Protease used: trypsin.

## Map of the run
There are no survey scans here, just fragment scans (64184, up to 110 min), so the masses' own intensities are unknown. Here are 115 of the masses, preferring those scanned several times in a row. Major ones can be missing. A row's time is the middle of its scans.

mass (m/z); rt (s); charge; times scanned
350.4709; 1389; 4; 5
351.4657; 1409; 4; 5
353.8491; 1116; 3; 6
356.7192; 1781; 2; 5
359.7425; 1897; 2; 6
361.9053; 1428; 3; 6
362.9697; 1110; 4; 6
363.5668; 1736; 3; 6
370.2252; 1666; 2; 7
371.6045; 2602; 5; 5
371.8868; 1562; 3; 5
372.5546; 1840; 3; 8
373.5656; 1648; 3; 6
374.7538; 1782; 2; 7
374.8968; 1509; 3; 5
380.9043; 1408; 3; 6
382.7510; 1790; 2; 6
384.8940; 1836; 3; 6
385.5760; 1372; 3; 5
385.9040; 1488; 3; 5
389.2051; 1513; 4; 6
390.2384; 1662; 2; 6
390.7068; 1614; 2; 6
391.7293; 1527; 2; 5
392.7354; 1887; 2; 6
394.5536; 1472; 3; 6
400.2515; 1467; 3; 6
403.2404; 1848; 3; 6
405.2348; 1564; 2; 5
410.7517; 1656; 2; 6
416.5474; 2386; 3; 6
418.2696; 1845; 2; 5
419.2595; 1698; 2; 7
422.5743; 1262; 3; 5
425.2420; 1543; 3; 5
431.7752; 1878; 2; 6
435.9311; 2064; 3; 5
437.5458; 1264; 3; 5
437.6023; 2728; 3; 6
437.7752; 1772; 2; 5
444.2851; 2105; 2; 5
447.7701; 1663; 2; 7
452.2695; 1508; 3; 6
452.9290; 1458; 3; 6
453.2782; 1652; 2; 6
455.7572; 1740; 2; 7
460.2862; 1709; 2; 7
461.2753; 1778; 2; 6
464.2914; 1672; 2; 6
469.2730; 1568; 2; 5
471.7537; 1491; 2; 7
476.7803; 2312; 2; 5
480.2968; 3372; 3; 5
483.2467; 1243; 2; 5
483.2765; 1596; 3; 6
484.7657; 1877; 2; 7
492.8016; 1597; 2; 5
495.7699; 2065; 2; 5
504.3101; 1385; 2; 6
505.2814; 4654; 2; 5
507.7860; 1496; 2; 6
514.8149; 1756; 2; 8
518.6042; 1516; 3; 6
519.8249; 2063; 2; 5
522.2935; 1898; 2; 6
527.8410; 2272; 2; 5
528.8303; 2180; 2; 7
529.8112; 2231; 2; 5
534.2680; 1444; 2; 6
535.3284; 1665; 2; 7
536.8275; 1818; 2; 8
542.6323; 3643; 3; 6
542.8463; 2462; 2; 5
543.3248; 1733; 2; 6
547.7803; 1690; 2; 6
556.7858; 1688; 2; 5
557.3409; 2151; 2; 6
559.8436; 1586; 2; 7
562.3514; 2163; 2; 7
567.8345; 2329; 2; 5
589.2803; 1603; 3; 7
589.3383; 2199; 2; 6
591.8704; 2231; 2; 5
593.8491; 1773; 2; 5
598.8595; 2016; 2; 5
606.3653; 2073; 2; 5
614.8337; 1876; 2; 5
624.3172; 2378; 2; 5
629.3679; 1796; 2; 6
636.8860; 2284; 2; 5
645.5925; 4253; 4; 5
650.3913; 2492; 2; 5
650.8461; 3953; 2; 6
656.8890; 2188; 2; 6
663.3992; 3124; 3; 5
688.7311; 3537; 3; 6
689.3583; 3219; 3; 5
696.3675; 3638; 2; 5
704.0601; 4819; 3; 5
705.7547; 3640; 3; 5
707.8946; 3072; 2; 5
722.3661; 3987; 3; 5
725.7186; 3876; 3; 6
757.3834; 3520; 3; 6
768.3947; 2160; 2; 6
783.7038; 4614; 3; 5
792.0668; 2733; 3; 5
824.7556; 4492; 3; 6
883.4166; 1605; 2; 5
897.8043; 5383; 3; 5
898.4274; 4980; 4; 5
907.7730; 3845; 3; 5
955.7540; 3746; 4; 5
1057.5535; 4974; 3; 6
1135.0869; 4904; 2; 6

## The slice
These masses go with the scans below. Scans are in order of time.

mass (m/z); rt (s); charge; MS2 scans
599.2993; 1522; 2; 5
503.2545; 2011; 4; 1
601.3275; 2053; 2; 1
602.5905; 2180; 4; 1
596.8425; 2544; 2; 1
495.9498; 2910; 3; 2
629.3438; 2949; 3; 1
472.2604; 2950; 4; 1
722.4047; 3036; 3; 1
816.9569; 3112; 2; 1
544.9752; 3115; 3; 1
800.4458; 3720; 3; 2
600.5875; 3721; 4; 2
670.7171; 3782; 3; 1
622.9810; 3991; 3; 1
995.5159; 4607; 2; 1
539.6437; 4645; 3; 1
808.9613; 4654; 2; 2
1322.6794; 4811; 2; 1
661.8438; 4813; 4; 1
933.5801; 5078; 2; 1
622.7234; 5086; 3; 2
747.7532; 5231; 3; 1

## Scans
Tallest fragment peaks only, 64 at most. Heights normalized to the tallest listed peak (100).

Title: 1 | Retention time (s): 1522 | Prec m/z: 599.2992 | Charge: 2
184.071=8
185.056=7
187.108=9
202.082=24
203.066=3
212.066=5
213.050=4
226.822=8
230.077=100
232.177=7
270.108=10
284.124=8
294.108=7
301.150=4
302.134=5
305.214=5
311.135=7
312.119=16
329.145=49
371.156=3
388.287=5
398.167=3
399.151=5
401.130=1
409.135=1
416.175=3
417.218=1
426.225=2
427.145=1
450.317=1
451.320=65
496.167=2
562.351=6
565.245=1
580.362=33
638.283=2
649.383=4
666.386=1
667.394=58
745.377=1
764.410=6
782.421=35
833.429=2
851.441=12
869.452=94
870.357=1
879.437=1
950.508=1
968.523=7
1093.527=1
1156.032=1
Ranking:
1. NDVSDSEK(tmtpro): 99%
Peak assignments: int. SD-H2O 185.056 | int. VS 187.108 | a2 202.082 | int. SD 203.066 | b2-H2O 212.066 | b2-NH3 213.050 | b2 230.077 | int. DVS-H2O 284.124 | a3 301.150 | int. DVS 302.134 | tag ion 305.214 | b3-H2O 311.135 | b3-NH3 312.119 | b3 329.145 | b4-H2O 398.167 | b4-NH3 399.151 | b4 416.175 | y5-H2O^2+ 426.225 | y1 451.320 | y2-H2O 562.351 | y2 580.362 | y3-H2O 649.383 | y3 667.394 | y4-H2O 764.410 | y4 782.421 | y5-H2O 851.441 | y5 869.452 | y6-H2O 950.508 | y6 968.523

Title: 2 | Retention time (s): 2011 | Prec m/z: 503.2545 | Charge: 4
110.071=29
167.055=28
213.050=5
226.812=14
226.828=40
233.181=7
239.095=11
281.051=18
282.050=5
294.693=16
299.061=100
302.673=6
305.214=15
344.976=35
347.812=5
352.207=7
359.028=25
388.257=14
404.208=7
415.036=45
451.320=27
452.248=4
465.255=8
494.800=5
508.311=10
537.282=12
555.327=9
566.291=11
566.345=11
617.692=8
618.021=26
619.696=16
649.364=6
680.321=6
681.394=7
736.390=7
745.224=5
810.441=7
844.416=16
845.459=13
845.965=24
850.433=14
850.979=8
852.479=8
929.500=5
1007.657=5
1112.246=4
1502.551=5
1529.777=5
Ranking:
1. (tmtpro)-M(ox)NFSHGSPEDHK(tmtpro): 99%
Peak assignments: H immonium 110.071 | y2^2+ 294.693 | tag ion 305.214 | y3^2+ 352.207 | y8^3+ 404.208 | y1 451.320 | b1 452.248 | y5^2+ 465.255 | y7^2+ 537.282 | b2 566.291 | b3-CH4SO 649.364 | b4-CH4SO 736.390 | y5 929.500

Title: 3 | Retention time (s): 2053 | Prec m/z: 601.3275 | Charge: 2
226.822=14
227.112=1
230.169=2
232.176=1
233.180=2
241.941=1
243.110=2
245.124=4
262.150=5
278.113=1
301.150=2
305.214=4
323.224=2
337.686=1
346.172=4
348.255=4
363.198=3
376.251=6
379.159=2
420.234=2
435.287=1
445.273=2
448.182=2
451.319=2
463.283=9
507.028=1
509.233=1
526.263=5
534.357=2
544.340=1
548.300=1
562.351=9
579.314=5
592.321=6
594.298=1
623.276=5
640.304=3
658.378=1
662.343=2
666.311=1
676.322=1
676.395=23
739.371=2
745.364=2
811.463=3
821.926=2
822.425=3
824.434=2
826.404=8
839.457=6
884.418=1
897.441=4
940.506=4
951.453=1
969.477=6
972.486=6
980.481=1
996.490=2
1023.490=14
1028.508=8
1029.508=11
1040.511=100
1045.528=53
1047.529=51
Ranking:
1. (tmtpro)-ASVNYTSR: 99%
Peak assignments: y2-NH3 245.124 | y2 262.150 | int. SVN 301.150 | tag ion 305.214 | y3-NH3 346.172 | a1 348.255 | y3 363.198 | b1 376.251 | int. NYT 379.159 | a2 435.287 | b2-H2O 445.273 | b2 463.283 | y4-NH3 509.233 | y4 526.263 | a3 534.357 | b3-H2O 544.340 | b3 562.351 | p-H2O^2+ 592.321 | y5-NH3 623.276 | y5 640.304 | b4-H2O 658.378 | b4 676.395 | y6 739.371 | a5 811.463 | b5-NH3 822.425 | y7 826.404 | b5 839.457 | b6 940.506

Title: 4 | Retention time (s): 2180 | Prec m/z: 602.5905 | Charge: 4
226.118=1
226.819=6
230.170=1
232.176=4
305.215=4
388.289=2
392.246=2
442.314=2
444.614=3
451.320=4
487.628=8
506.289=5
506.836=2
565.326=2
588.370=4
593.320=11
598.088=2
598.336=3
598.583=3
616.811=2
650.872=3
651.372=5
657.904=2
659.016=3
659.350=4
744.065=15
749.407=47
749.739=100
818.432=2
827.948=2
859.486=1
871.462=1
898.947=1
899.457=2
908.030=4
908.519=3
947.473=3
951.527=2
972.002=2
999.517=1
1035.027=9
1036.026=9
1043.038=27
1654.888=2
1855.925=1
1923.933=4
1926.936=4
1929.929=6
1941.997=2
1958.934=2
Ranking:
1. (tmtpro)-SNSPQEERYEK(tmtpro)K(tmtpro): 99%
Peak assignments: tag ion 305.215 | b1 392.246 | y2^2+ 442.314 | y5^3+ 444.614 | y1 451.320 | y6^3+ 487.628 | b2 506.289 | y3^2+ 506.836 | a3 565.326 | y4^2+ 588.370 | b3 593.320 | p-H2O^4+ 598.088 | p-NH3^4+ 598.336 | p-NH3^4+ isotope 598.583 | b8^2+ 616.811 | y5-NH3^2+ 657.904 | b5 818.432 | y8^2+ 859.486 | b6 947.473 | y10^2+ 951.527

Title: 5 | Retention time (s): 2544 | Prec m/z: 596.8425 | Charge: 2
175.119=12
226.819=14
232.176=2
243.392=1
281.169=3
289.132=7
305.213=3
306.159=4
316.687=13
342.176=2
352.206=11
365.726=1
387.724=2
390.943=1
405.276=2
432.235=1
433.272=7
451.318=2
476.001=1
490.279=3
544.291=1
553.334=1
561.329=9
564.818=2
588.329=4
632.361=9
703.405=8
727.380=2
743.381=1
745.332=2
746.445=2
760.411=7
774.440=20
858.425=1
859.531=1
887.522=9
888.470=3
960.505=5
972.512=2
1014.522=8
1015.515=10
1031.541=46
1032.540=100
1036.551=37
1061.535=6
Ranking:
1. (tmtpro)-QQAAAIMR: 99%
Peak assignments: y1 175.119 | y2-NH3 289.132 | tag ion 305.213 | y2 306.159 | int. QAAA 342.176 | a1 405.276 | b1 433.272 | y4 490.279 | y5-NH3 544.291 | b2 561.329 | p-NH3^2+ 588.329 | b3 632.361 | b4 703.405 | y7-NH3 743.381 | a5 746.445 | y7 760.411 | b5 774.440 | a6 859.531 | b6 887.522

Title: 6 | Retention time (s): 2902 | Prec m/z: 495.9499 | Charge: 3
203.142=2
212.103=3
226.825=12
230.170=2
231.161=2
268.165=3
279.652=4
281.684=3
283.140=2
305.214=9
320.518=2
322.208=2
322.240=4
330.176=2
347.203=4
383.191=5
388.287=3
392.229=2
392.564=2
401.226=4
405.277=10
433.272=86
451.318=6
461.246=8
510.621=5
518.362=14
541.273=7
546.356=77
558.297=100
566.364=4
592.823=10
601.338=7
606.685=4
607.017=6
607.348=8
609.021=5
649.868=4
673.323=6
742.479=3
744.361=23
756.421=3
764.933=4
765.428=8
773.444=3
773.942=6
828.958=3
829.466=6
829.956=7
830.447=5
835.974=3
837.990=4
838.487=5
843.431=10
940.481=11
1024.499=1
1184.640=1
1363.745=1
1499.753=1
Ranking:
1. (tmtpro)-QIPVADPNATR: 99%
Peak assignments: int. PN 212.103 | int. PVA 268.165 | y5^2+ 279.652 | int. PNA 283.140 | tag ion 305.214 | y3-NH3 330.176 | y3 347.203 | int. PVAD 383.191 | a1 405.277 | b1 433.272 | y4 461.246 | a2 518.362 | y5-NH3 541.273 | b2 546.356 | y5 558.297 | y6 673.323 | b4 742.479 | y7 744.361 | y8 843.431 | y9 940.481

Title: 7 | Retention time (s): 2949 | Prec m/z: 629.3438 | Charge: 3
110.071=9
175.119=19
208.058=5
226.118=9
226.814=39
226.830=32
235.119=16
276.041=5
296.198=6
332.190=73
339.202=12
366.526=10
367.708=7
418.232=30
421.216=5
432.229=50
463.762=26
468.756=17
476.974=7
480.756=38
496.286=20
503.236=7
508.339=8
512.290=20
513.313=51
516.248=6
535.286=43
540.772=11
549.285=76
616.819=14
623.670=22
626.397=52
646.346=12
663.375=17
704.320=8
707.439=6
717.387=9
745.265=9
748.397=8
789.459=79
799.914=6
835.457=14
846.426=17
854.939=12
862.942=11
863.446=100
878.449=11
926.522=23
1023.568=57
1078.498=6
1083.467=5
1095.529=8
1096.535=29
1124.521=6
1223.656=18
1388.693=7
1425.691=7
Ranking:
1. (tmtpro)-RSDAEPHYLPQLR: 99%
Peak assignments: H immonium 110.071 | y1 175.119 | int. PQ 226.118 | int. PH 235.119 | b3^2+ 332.190 | int. LPQ 339.202 | b4^2+ 367.708 | b5^2+ 432.229 | y7^2+ 463.762 | b6^2+ 480.756 | y4-NH3 496.286 | y8^2+ 512.290 | y4 513.313 | b7-NH3^2+ 540.772 | b7^2+ 549.285 | p-NH3^3+ 623.670 | y5 626.397 | b3-NH3 646.346 | b3 663.375 | b4-NH3 717.387 | y6 789.459 | b11^2+ 799.914 | a5 835.457 | b5-NH3 846.426 | b5 863.446 | y7 926.522 | y8 1023.568 | y10 1223.656

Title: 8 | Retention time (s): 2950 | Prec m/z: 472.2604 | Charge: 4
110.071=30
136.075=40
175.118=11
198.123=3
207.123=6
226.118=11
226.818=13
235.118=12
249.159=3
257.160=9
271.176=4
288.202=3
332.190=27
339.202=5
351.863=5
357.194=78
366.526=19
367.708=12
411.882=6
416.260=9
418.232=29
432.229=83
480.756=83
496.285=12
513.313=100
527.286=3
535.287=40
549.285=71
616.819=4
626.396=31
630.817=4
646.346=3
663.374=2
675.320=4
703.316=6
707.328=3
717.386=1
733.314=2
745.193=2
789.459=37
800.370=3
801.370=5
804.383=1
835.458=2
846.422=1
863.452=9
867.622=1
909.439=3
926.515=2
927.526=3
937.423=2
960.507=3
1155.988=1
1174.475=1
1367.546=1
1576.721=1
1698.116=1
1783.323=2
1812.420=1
Same neutral mass as scan 7, in a different charge state and at about the same time. The peaks in common include that scan's b5^2+, b6^2+, b7^2+, y1, y4, y5, y6 and y7.
Ranking:
1. (tmtpro)-RSDAEPHYLPQLR: 99%
Peak assignments: H immonium 110.071 | Y immonium 136.075 | y1 175.118 | int. PQ-CO 198.123 | int. PH-CO 207.123 | int. PQ 226.118 | int. PH 235.118 | y4^2+ 257.160 | y2-NH3 271.176 | y2 288.202 | b3^2+ 332.190 | int. LPQ 339.202 | b7^3+ 366.526 | b4^2+ 367.708 | y3 416.260 | b5^2+ 432.229 | b6^2+ 480.756 | y4-NH3 496.285 | y4 513.313 | b7^2+ 549.285 | y5 626.396 | b8^2+ 630.817 | b3-NH3 646.346 | b3 663.374 | b4-NH3 717.386 | y6 789.459 | a5 835.458 | b5-NH3 846.422 | b5 863.452 | y7 926.515 | y7 isotope 927.526 | b6 960.507

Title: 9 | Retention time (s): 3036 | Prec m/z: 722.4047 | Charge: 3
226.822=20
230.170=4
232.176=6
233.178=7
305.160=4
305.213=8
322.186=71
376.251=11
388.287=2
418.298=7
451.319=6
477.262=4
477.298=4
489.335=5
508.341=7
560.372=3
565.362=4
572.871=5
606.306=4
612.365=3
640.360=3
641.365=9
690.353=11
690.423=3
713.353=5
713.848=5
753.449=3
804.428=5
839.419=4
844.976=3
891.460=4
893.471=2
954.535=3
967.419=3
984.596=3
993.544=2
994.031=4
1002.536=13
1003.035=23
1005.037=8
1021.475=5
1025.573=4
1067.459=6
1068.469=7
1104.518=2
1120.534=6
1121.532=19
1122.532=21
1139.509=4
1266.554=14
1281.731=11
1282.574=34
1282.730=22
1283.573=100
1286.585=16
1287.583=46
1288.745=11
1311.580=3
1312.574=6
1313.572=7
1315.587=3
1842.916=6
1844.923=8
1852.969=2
Ranking:
1. (tmtpro)-GDEVSNDK(tmtpro)FGGK(tmtpro): 90%
Peak assignments: tag ion 305.213 | y1 451.319 | b2 477.262 | y2 508.341 | y3 565.362 | y5^2+ 572.871 | b3 606.306 | y10^2+ 844.976 | b7 1021.475

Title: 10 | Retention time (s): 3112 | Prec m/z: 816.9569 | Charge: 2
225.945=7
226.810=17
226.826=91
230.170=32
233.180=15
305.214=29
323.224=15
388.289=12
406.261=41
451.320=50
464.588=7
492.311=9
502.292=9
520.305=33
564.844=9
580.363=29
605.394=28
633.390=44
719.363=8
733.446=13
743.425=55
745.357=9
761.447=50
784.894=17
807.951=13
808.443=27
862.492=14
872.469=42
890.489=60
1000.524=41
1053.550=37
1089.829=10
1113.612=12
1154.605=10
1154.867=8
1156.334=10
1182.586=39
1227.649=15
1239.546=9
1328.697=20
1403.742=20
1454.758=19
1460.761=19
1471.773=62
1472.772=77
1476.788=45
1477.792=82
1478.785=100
Ranking:
1. (tmtpro)-TNLQEYEK(tmtpro): 99%
Peak assignments: tag ion 305.214 | b1 406.261 | y1 451.320 | a2 492.311 | b2-H2O 502.292 | b2 520.305 | y2 580.363 | a3 605.394 | b3 633.390 | y3 743.425 | b4 761.447 | p-H2O^2+ 807.951 | p-NH3^2+ 808.443 | a5 862.492 | y4 872.469 | b5 890.489 | y5 1000.524 | b6 1053.550 | y6 1113.612 | a7 1154.605 | b7 1182.586 | y7 1227.649

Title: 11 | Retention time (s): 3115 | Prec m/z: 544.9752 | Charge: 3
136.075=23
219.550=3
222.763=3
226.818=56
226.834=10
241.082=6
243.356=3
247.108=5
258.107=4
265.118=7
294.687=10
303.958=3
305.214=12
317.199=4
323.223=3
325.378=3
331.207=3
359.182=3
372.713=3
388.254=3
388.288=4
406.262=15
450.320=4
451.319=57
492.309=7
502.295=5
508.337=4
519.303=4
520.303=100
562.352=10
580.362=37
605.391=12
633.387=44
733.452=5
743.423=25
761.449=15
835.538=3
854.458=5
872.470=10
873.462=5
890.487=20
Same neutral mass as scan 10, in a different charge state and at about the same time. The peaks in common include scan 10's b2, b3, b4, b5, y1, y2, y3 and y4.
Ranking:
1. (tmtpro)-TNLQEYEK(tmtpro): 99%
Peak assignments: Y immonium 136.075 | int. QE 258.107 | tag ion 305.214 | b1 406.262 | y1 451.319 | a2 492.309 | b2-H2O 502.295 | b2 520.303 | y2-H2O 562.352 | y2 580.362 | a3 605.391 | b3 633.387 | a4 733.452 | y3 743.423 | b4 761.449 | y4-H2O 854.458 | y4 872.470 | b5-NH3 873.462 | b5 890.487

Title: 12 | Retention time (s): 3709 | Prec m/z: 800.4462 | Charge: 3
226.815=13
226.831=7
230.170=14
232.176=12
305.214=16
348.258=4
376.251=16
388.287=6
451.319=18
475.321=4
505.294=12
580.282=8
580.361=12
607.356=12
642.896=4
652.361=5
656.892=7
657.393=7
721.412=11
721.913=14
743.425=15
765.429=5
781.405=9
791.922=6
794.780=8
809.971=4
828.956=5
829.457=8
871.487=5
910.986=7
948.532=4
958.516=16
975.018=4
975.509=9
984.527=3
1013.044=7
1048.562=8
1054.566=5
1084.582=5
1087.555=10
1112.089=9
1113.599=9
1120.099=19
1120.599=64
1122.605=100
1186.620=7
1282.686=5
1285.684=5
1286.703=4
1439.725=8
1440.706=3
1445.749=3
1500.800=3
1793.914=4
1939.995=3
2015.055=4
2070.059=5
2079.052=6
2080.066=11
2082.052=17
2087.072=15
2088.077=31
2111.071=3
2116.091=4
Ranking:
1. (tmtpro)-AEFEK(tmtpro)VESQYEK(tmtpro): 99%
Peak assignments: tag ion 305.214 | a1 348.258 | b1 376.251 | y1 451.319 | b2 505.294 | y2 580.361 | b5^2+ 607.356 | b3 652.361 | b6^2+ 656.892 | b6^2+ isotope 657.393 | b7^2+ 721.412 | b7^2+ isotope 721.913 | y3 743.425 | b4 781.405 | y8^2+ 809.971 | b9^2+ 828.956 | b9^2+ isotope 829.457 | y4 871.487 | y5 958.516 | b11^2+ 975.018 | y6 1087.555 | y7 1186.620

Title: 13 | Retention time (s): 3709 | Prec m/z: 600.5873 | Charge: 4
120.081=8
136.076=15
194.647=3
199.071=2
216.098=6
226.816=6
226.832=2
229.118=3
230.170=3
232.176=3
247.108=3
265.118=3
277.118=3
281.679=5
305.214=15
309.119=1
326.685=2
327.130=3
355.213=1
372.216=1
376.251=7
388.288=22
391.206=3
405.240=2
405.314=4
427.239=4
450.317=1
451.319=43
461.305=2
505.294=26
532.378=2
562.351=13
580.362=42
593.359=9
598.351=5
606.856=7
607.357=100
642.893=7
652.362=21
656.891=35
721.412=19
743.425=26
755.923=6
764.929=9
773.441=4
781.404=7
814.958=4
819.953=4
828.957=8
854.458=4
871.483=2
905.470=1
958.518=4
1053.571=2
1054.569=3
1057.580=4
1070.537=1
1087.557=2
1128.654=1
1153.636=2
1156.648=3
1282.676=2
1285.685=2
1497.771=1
The same neutral mass as scan 12, at another charge and at about the same time. The peaks in common include that scan's b7^2+, b9^2+, y1, y2, y3, y4, y5 and y6.
Ranking:
1. (tmtpro)-AEFEK(tmtpro)VESQYEK(tmtpro): 99%
Peak assignments: F immonium 120.081 | Y immonium 136.076 | int. SQ 216.098 | int. VE 229.118 | int. EF 277.118 | y2-H2O^2+ 281.679 | tag ion 305.214 | y3^2+ 372.216 | b1 376.251 | y4-H2O^2+ 427.239 | y1 451.319 | b2 505.294 | int. K(tmtpro)V 532.378 | y2-H2O 562.351 | y2 580.362 | b5-H2O^2+ 598.351 | b5^2+ 607.357 | b3 652.362 | b6^2+ 656.891 | b7^2+ 721.412 | y3 743.425 | b8-H2O^2+ 755.923 | b8^2+ 764.929 | b4 781.404 | b9-H2O^2+ 819.953 | b9^2+ 828.957 | y4-NH3 854.458 | y4 871.483 | y5 958.518 | y6-NH3 1070.537 | y6 1087.557

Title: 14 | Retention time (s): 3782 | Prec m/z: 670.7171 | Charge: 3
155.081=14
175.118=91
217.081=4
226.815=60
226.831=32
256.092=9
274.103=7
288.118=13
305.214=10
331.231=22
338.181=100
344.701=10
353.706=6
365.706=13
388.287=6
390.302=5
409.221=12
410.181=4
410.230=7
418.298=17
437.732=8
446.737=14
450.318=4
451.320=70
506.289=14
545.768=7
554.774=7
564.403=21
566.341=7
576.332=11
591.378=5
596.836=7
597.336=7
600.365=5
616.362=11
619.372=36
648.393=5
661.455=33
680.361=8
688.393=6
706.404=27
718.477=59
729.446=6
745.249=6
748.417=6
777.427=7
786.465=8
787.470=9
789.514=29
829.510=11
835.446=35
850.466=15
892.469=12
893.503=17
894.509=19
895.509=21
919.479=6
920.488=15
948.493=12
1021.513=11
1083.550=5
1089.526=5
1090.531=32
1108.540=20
Ranking:
1. (tmtpro)-SNISEGESIAGPLK(tmtpro): 99%
Peak assignments: int. SEG-H2O 256.092 | int. SEG 274.103 | tag ion 305.214 | y3^2+ 331.231 | y1 451.320 | b2 506.289 | y2 564.403 | a3 591.378 | b3 619.372 | y3 661.455 | b4-H2O 688.393 | b4 706.404 | y4 718.477 | y5 789.514 | b5 835.446 | b6 892.469 | b7 1021.513 | b8-H2O 1090.531 | b8 1108.540

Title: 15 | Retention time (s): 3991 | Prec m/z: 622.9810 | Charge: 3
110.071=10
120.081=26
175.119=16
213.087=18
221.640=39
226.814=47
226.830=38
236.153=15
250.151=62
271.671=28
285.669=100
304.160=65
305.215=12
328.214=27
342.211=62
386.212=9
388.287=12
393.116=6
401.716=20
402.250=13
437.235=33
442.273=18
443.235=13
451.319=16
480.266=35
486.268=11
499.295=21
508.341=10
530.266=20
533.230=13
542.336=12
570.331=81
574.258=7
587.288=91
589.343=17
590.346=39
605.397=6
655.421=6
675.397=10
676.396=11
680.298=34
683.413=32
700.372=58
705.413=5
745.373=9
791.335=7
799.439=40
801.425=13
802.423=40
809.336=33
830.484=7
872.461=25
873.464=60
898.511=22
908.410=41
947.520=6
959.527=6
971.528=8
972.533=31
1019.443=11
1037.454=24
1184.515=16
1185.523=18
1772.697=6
Ranking:
1. (tmtpro)-HGALFEVEFNDER: 99%
Peak assignments: H immonium 110.071 | F immonium 120.081 | y1 175.119 | b1^2+ 221.640 | b2^2+ 250.151 | b3^2+ 285.669 | y2 304.160 | tag ion 305.215 | b4^2+ 342.211 | b1 442.273 | b6^2+ 480.266 | b2 499.295 | y4 533.230 | a3 542.336 | b3 570.331 | a4 655.421 | y5 680.298 | b4 683.413 | y6-H2O 791.335 | y6 809.336 | b5 830.484 | y7 908.410 | b6 959.527 | y8-H2O 1019.443 | y8 1037.454 | y9 1184.515 | y9 isotope 1185.523

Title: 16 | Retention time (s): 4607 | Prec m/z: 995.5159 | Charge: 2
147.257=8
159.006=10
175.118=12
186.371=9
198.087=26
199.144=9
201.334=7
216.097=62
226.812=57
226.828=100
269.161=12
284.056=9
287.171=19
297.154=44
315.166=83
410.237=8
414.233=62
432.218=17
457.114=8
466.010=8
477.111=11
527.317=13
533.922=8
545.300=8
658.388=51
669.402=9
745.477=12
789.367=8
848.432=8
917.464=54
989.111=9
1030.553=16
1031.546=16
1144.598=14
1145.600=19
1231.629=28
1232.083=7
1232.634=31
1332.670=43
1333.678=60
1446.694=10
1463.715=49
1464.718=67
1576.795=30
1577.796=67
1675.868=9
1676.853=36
Ranking:
1. NTVVIMTSNLGSDLIQER: 99%
Peak assignments: y1 175.118 | b2-H2O 198.087 | int. VV 199.144 | b2 216.097 | a3 287.171 | b3-H2O 297.154 | b3 315.166 | b4 414.233 | y3 432.218 | b5 527.317 | y4 545.300 | y5 658.388 | y8 917.464 | y9 1030.553 | y10 1144.598 | y10 isotope 1145.600 | y11 1231.629 | y11 isotope 1232.634 | y13-NH3 1446.694 | y13 1463.715 | y13 isotope 1464.718 | y14 1576.795 | y15 1675.868

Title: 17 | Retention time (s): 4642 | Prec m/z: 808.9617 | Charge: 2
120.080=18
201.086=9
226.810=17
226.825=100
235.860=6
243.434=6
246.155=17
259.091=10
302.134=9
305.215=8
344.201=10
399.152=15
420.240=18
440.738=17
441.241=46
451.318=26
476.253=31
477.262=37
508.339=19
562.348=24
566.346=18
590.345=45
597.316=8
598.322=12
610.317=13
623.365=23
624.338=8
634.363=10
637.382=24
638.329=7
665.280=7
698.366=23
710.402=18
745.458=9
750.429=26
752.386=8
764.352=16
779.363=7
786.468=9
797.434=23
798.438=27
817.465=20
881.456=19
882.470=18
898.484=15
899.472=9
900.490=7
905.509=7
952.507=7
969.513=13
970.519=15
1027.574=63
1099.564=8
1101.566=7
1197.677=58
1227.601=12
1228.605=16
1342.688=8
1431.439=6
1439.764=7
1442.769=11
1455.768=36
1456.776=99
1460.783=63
Ranking:
1. (tmtpro)-DGIPVLLETEAR: 99%
Peak assignments: y2 246.155 | int. TEA 302.134 | tag ion 305.215 | b1 420.240 | b2 477.262 | a3 562.348 | b3 590.345 | b5 786.468 | y9 1027.574 | y11 1197.677
Probably mixed in: (tmtpro)-YETVTAEELLSPM(ox)ADK(tmtpro) (3+), giving y1 451.318 | y2 566.346 | b2 597.316 | y3 637.382 | b3 698.366 | b4 797.434 | b5 898.484 | b6 969.513 | b8 1227.601

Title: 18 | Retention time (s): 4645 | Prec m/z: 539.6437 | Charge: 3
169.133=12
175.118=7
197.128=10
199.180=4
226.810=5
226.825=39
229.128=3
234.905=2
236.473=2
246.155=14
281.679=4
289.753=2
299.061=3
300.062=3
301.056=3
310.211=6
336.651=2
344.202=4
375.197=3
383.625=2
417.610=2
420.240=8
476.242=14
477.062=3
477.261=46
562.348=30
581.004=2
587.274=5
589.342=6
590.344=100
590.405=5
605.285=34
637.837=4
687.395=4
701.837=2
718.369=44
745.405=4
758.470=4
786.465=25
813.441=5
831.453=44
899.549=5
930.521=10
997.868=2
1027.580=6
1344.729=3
Same neutral mass as scan 17, in a different charge state and at about the same time. Recurring here: scan 17's b1, b2, b3, b5, y2 and y9.
Ranking:
1. (tmtpro)-DGIPVLLETEAR: 99%
Peak assignments: int. PV-CO 169.133 | y1 175.118 | int. PV 197.128 | y2-NH3 229.128 | y2 246.155 | int. IPV 310.211 | y3 375.197 | b1 420.240 | y4 476.242 | b2 477.261 | a3 562.348 | y5-H2O 587.274 | b3 590.344 | y5 605.285 | b4 687.395 | y6 718.369 | a5 758.470 | b5 786.465 | y7-H2O 813.441 | y7 831.453 | b6 899.549 | y8 930.521 | y9 1027.580

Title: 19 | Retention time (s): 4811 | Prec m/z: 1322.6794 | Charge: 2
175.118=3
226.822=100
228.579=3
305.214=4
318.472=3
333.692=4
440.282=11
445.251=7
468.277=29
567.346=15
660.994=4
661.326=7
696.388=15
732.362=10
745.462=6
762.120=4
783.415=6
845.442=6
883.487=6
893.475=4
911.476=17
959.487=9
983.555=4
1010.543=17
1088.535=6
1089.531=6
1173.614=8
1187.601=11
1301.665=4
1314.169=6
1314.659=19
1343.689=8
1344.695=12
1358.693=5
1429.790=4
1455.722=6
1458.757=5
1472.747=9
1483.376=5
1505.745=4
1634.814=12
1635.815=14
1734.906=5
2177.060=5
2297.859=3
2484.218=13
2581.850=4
Ranking:
1. (tmtpro)-YVESQVYQGVVENLASEQAAR: 99%
Peak assignments: y1 175.118 | tag ion 305.214 | a1 440.282 | y4 445.251 | b1 468.277 | b2 567.346 | y6 661.326 | b3 696.388 | y7 732.362 | b4 783.415 | y8 845.442 | a5 883.487 | b5-H2O 893.475 | b5 911.476 | y9 959.487 | b6 1010.543 | y10 1088.535 | y10 isotope 1089.531 | b7 1173.614 | y11 1187.601 | b8 1301.665 | p-NH3^2+ 1314.169 | y13 1343.689 | y13 isotope 1344.695 | b9 1358.693 | y15 1634.814 | y15 isotope 1635.815 | y20 2177.060

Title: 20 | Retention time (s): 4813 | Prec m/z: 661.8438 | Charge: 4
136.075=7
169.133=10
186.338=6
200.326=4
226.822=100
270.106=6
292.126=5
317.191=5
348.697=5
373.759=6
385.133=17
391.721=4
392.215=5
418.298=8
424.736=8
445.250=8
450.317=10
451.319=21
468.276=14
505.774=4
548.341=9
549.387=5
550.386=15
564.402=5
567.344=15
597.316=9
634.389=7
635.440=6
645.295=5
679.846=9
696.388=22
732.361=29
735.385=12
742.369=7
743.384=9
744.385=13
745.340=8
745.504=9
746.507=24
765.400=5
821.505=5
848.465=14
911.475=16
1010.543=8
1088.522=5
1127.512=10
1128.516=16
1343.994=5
The same neutral mass as scan 19, at another charge and at about the same time. Recurring here: that scan's b1, b2, b3, b5, b6, y4, y7 and y10.
Ranking:
1. (tmtpro)-YVESQVYQGVVENLASEQAAR: 90%
Peak assignments: Y immonium 136.075 | y3 317.191 | y4 445.250 | b1 468.276 | b2 567.344 | b3 696.388 | y7 732.361 | b4-H2O 765.400 | b5 911.475 | b6 1010.543 | y10 1088.522

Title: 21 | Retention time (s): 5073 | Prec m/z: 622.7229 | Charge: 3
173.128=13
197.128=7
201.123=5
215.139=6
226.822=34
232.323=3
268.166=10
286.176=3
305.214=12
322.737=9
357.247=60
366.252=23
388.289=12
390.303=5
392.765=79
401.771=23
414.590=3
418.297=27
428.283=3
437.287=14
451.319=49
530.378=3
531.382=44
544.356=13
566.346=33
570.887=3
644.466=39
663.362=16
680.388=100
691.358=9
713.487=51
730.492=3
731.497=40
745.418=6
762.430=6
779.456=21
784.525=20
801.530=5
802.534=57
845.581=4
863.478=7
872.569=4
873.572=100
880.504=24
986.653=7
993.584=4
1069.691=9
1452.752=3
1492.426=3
Ranking:
1. (tmtpro)-ILLSAAITVNDK(tmtpro): 99%
Peak assignments: int. LS-CO 173.128 | int. IT-H2O 197.128 | int. LS 201.123 | int. IT 215.139 | int. AIT-H2O 268.166 | int. AIT 286.176 | tag ion 305.214 | a1 390.303 | b1 418.297 | y1 451.319 | b2 531.382 | y2 566.346 | b3 644.466 | y3-NH3 663.362 | y3 680.388 | b4-H2O 713.487 | b4 731.497 | y4-NH3 762.430 | y4 779.456 | b5-H2O 784.525 | b5 802.534 | a6 845.581 | y5-NH3 863.478 | b6 873.572 | y5 880.504 | b7 986.653 | y6 993.584 | b8-H2O 1069.691

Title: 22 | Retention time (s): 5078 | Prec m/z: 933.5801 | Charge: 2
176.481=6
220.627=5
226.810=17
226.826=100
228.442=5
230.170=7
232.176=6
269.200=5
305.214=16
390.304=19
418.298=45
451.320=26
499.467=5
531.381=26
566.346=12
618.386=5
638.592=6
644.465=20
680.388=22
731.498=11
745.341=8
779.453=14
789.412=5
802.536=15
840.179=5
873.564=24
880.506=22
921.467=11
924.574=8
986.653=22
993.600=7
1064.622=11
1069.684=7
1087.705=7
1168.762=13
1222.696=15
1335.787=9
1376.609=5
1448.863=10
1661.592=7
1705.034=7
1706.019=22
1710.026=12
The same neutral mass as scan 21, in a different charge state and at about the same time. The peaks in common include scan 21's b5, b6, b7, y1, y2, y3, y4 and y5.
Ranking:
1. (tmtpro)-ILLSAAITVNDK(tmtpro): 99%
Peak assignments: tag ion 305.214 | a1 390.304 | b1 418.298 | y1 451.320 | b2 531.381 | y2 566.346 | b3 644.465 | y3 680.388 | b4 731.498 | y4 779.453 | b5 802.536 | b6 873.564 | y5 880.506 | p-H2O^2+ 924.574 | b7 986.653 | y7 1064.622 | b8-H2O 1069.684 | b8 1087.705 | b9-H2O 1168.762 | y9 1222.696 | y10 1335.787 | y11 1448.863

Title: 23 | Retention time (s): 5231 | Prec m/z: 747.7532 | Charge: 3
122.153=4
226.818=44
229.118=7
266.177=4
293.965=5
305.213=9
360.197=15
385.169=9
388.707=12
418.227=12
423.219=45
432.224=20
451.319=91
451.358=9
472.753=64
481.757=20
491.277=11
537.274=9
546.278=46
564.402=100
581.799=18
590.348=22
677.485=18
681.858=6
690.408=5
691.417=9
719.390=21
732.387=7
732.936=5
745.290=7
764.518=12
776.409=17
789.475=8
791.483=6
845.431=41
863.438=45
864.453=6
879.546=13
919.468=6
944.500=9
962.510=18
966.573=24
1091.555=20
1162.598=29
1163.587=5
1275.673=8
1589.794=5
Ranking:
1. (tmtpro)-ADVQ(deam)GSVEAISDSLLK(tmtpro): 99%
Peak assignments: int. VQ(deam) 229.118 | tag ion 305.213 | y1 451.319 | b2 491.277 | y2 564.402 | b3 590.348 | y3 677.485 | b4 719.390 | y4 764.518 | b5 776.409 | b6-H2O 845.431 | b6 863.438 | y5 879.546 | b7-H2O 944.500 | b7 962.510 | y6 966.573 | b8 1091.555 | b9 1162.598 | b10 1275.673

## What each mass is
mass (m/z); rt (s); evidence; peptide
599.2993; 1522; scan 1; NDVSDSEK(tmtpro)
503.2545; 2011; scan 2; (tmtpro)-M(ox)NFSHGSPEDHK(tmtpro)
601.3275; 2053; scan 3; (tmtpro)-ASVNYTSR
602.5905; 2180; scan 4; (tmtpro)-SNSPQEERYEK(tmtpro)K(tmtpro)
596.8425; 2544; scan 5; (tmtpro)-QQAAAIMR
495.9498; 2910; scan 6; (tmtpro)-QIPVADPNATR
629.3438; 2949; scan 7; (tmtpro)-RSDAEPHYLPQLR
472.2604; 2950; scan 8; (tmtpro)-RSDAEPHYLPQLR
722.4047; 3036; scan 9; (tmtpro)-GDEVSNDK(tmtpro)FGGK(tmtpro)
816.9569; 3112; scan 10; (tmtpro)-TNLQEYEK(tmtpro)
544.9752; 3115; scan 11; (tmtpro)-TNLQEYEK(tmtpro)
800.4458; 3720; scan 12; (tmtpro)-AEFEK(tmtpro)VESQYEK(tmtpro)
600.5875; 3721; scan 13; (tmtpro)-AEFEK(tmtpro)VESQYEK(tmtpro)
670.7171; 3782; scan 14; (tmtpro)-SNISEGESIAGPLK(tmtpro)
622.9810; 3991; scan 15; (tmtpro)-HGALFEVEFNDER
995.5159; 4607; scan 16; NTVVIMTSNLGSDLIQER
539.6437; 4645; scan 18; (tmtpro)-DGIPVLLETEAR
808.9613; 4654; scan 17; (tmtpro)-DGIPVLLETEAR
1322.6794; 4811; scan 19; (tmtpro)-YVESQVYQGVVENLASEQAAR
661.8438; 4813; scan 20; (tmtpro)-YVESQVYQGVVENLASEQAAR
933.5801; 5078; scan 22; (tmtpro)-ILLSAAITVNDK(tmtpro)
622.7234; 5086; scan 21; (tmtpro)-ILLSAAITVNDK(tmtpro)
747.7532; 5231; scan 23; (tmtpro)-ADVQ(deam)GSVEAISDSLLK(tmtpro)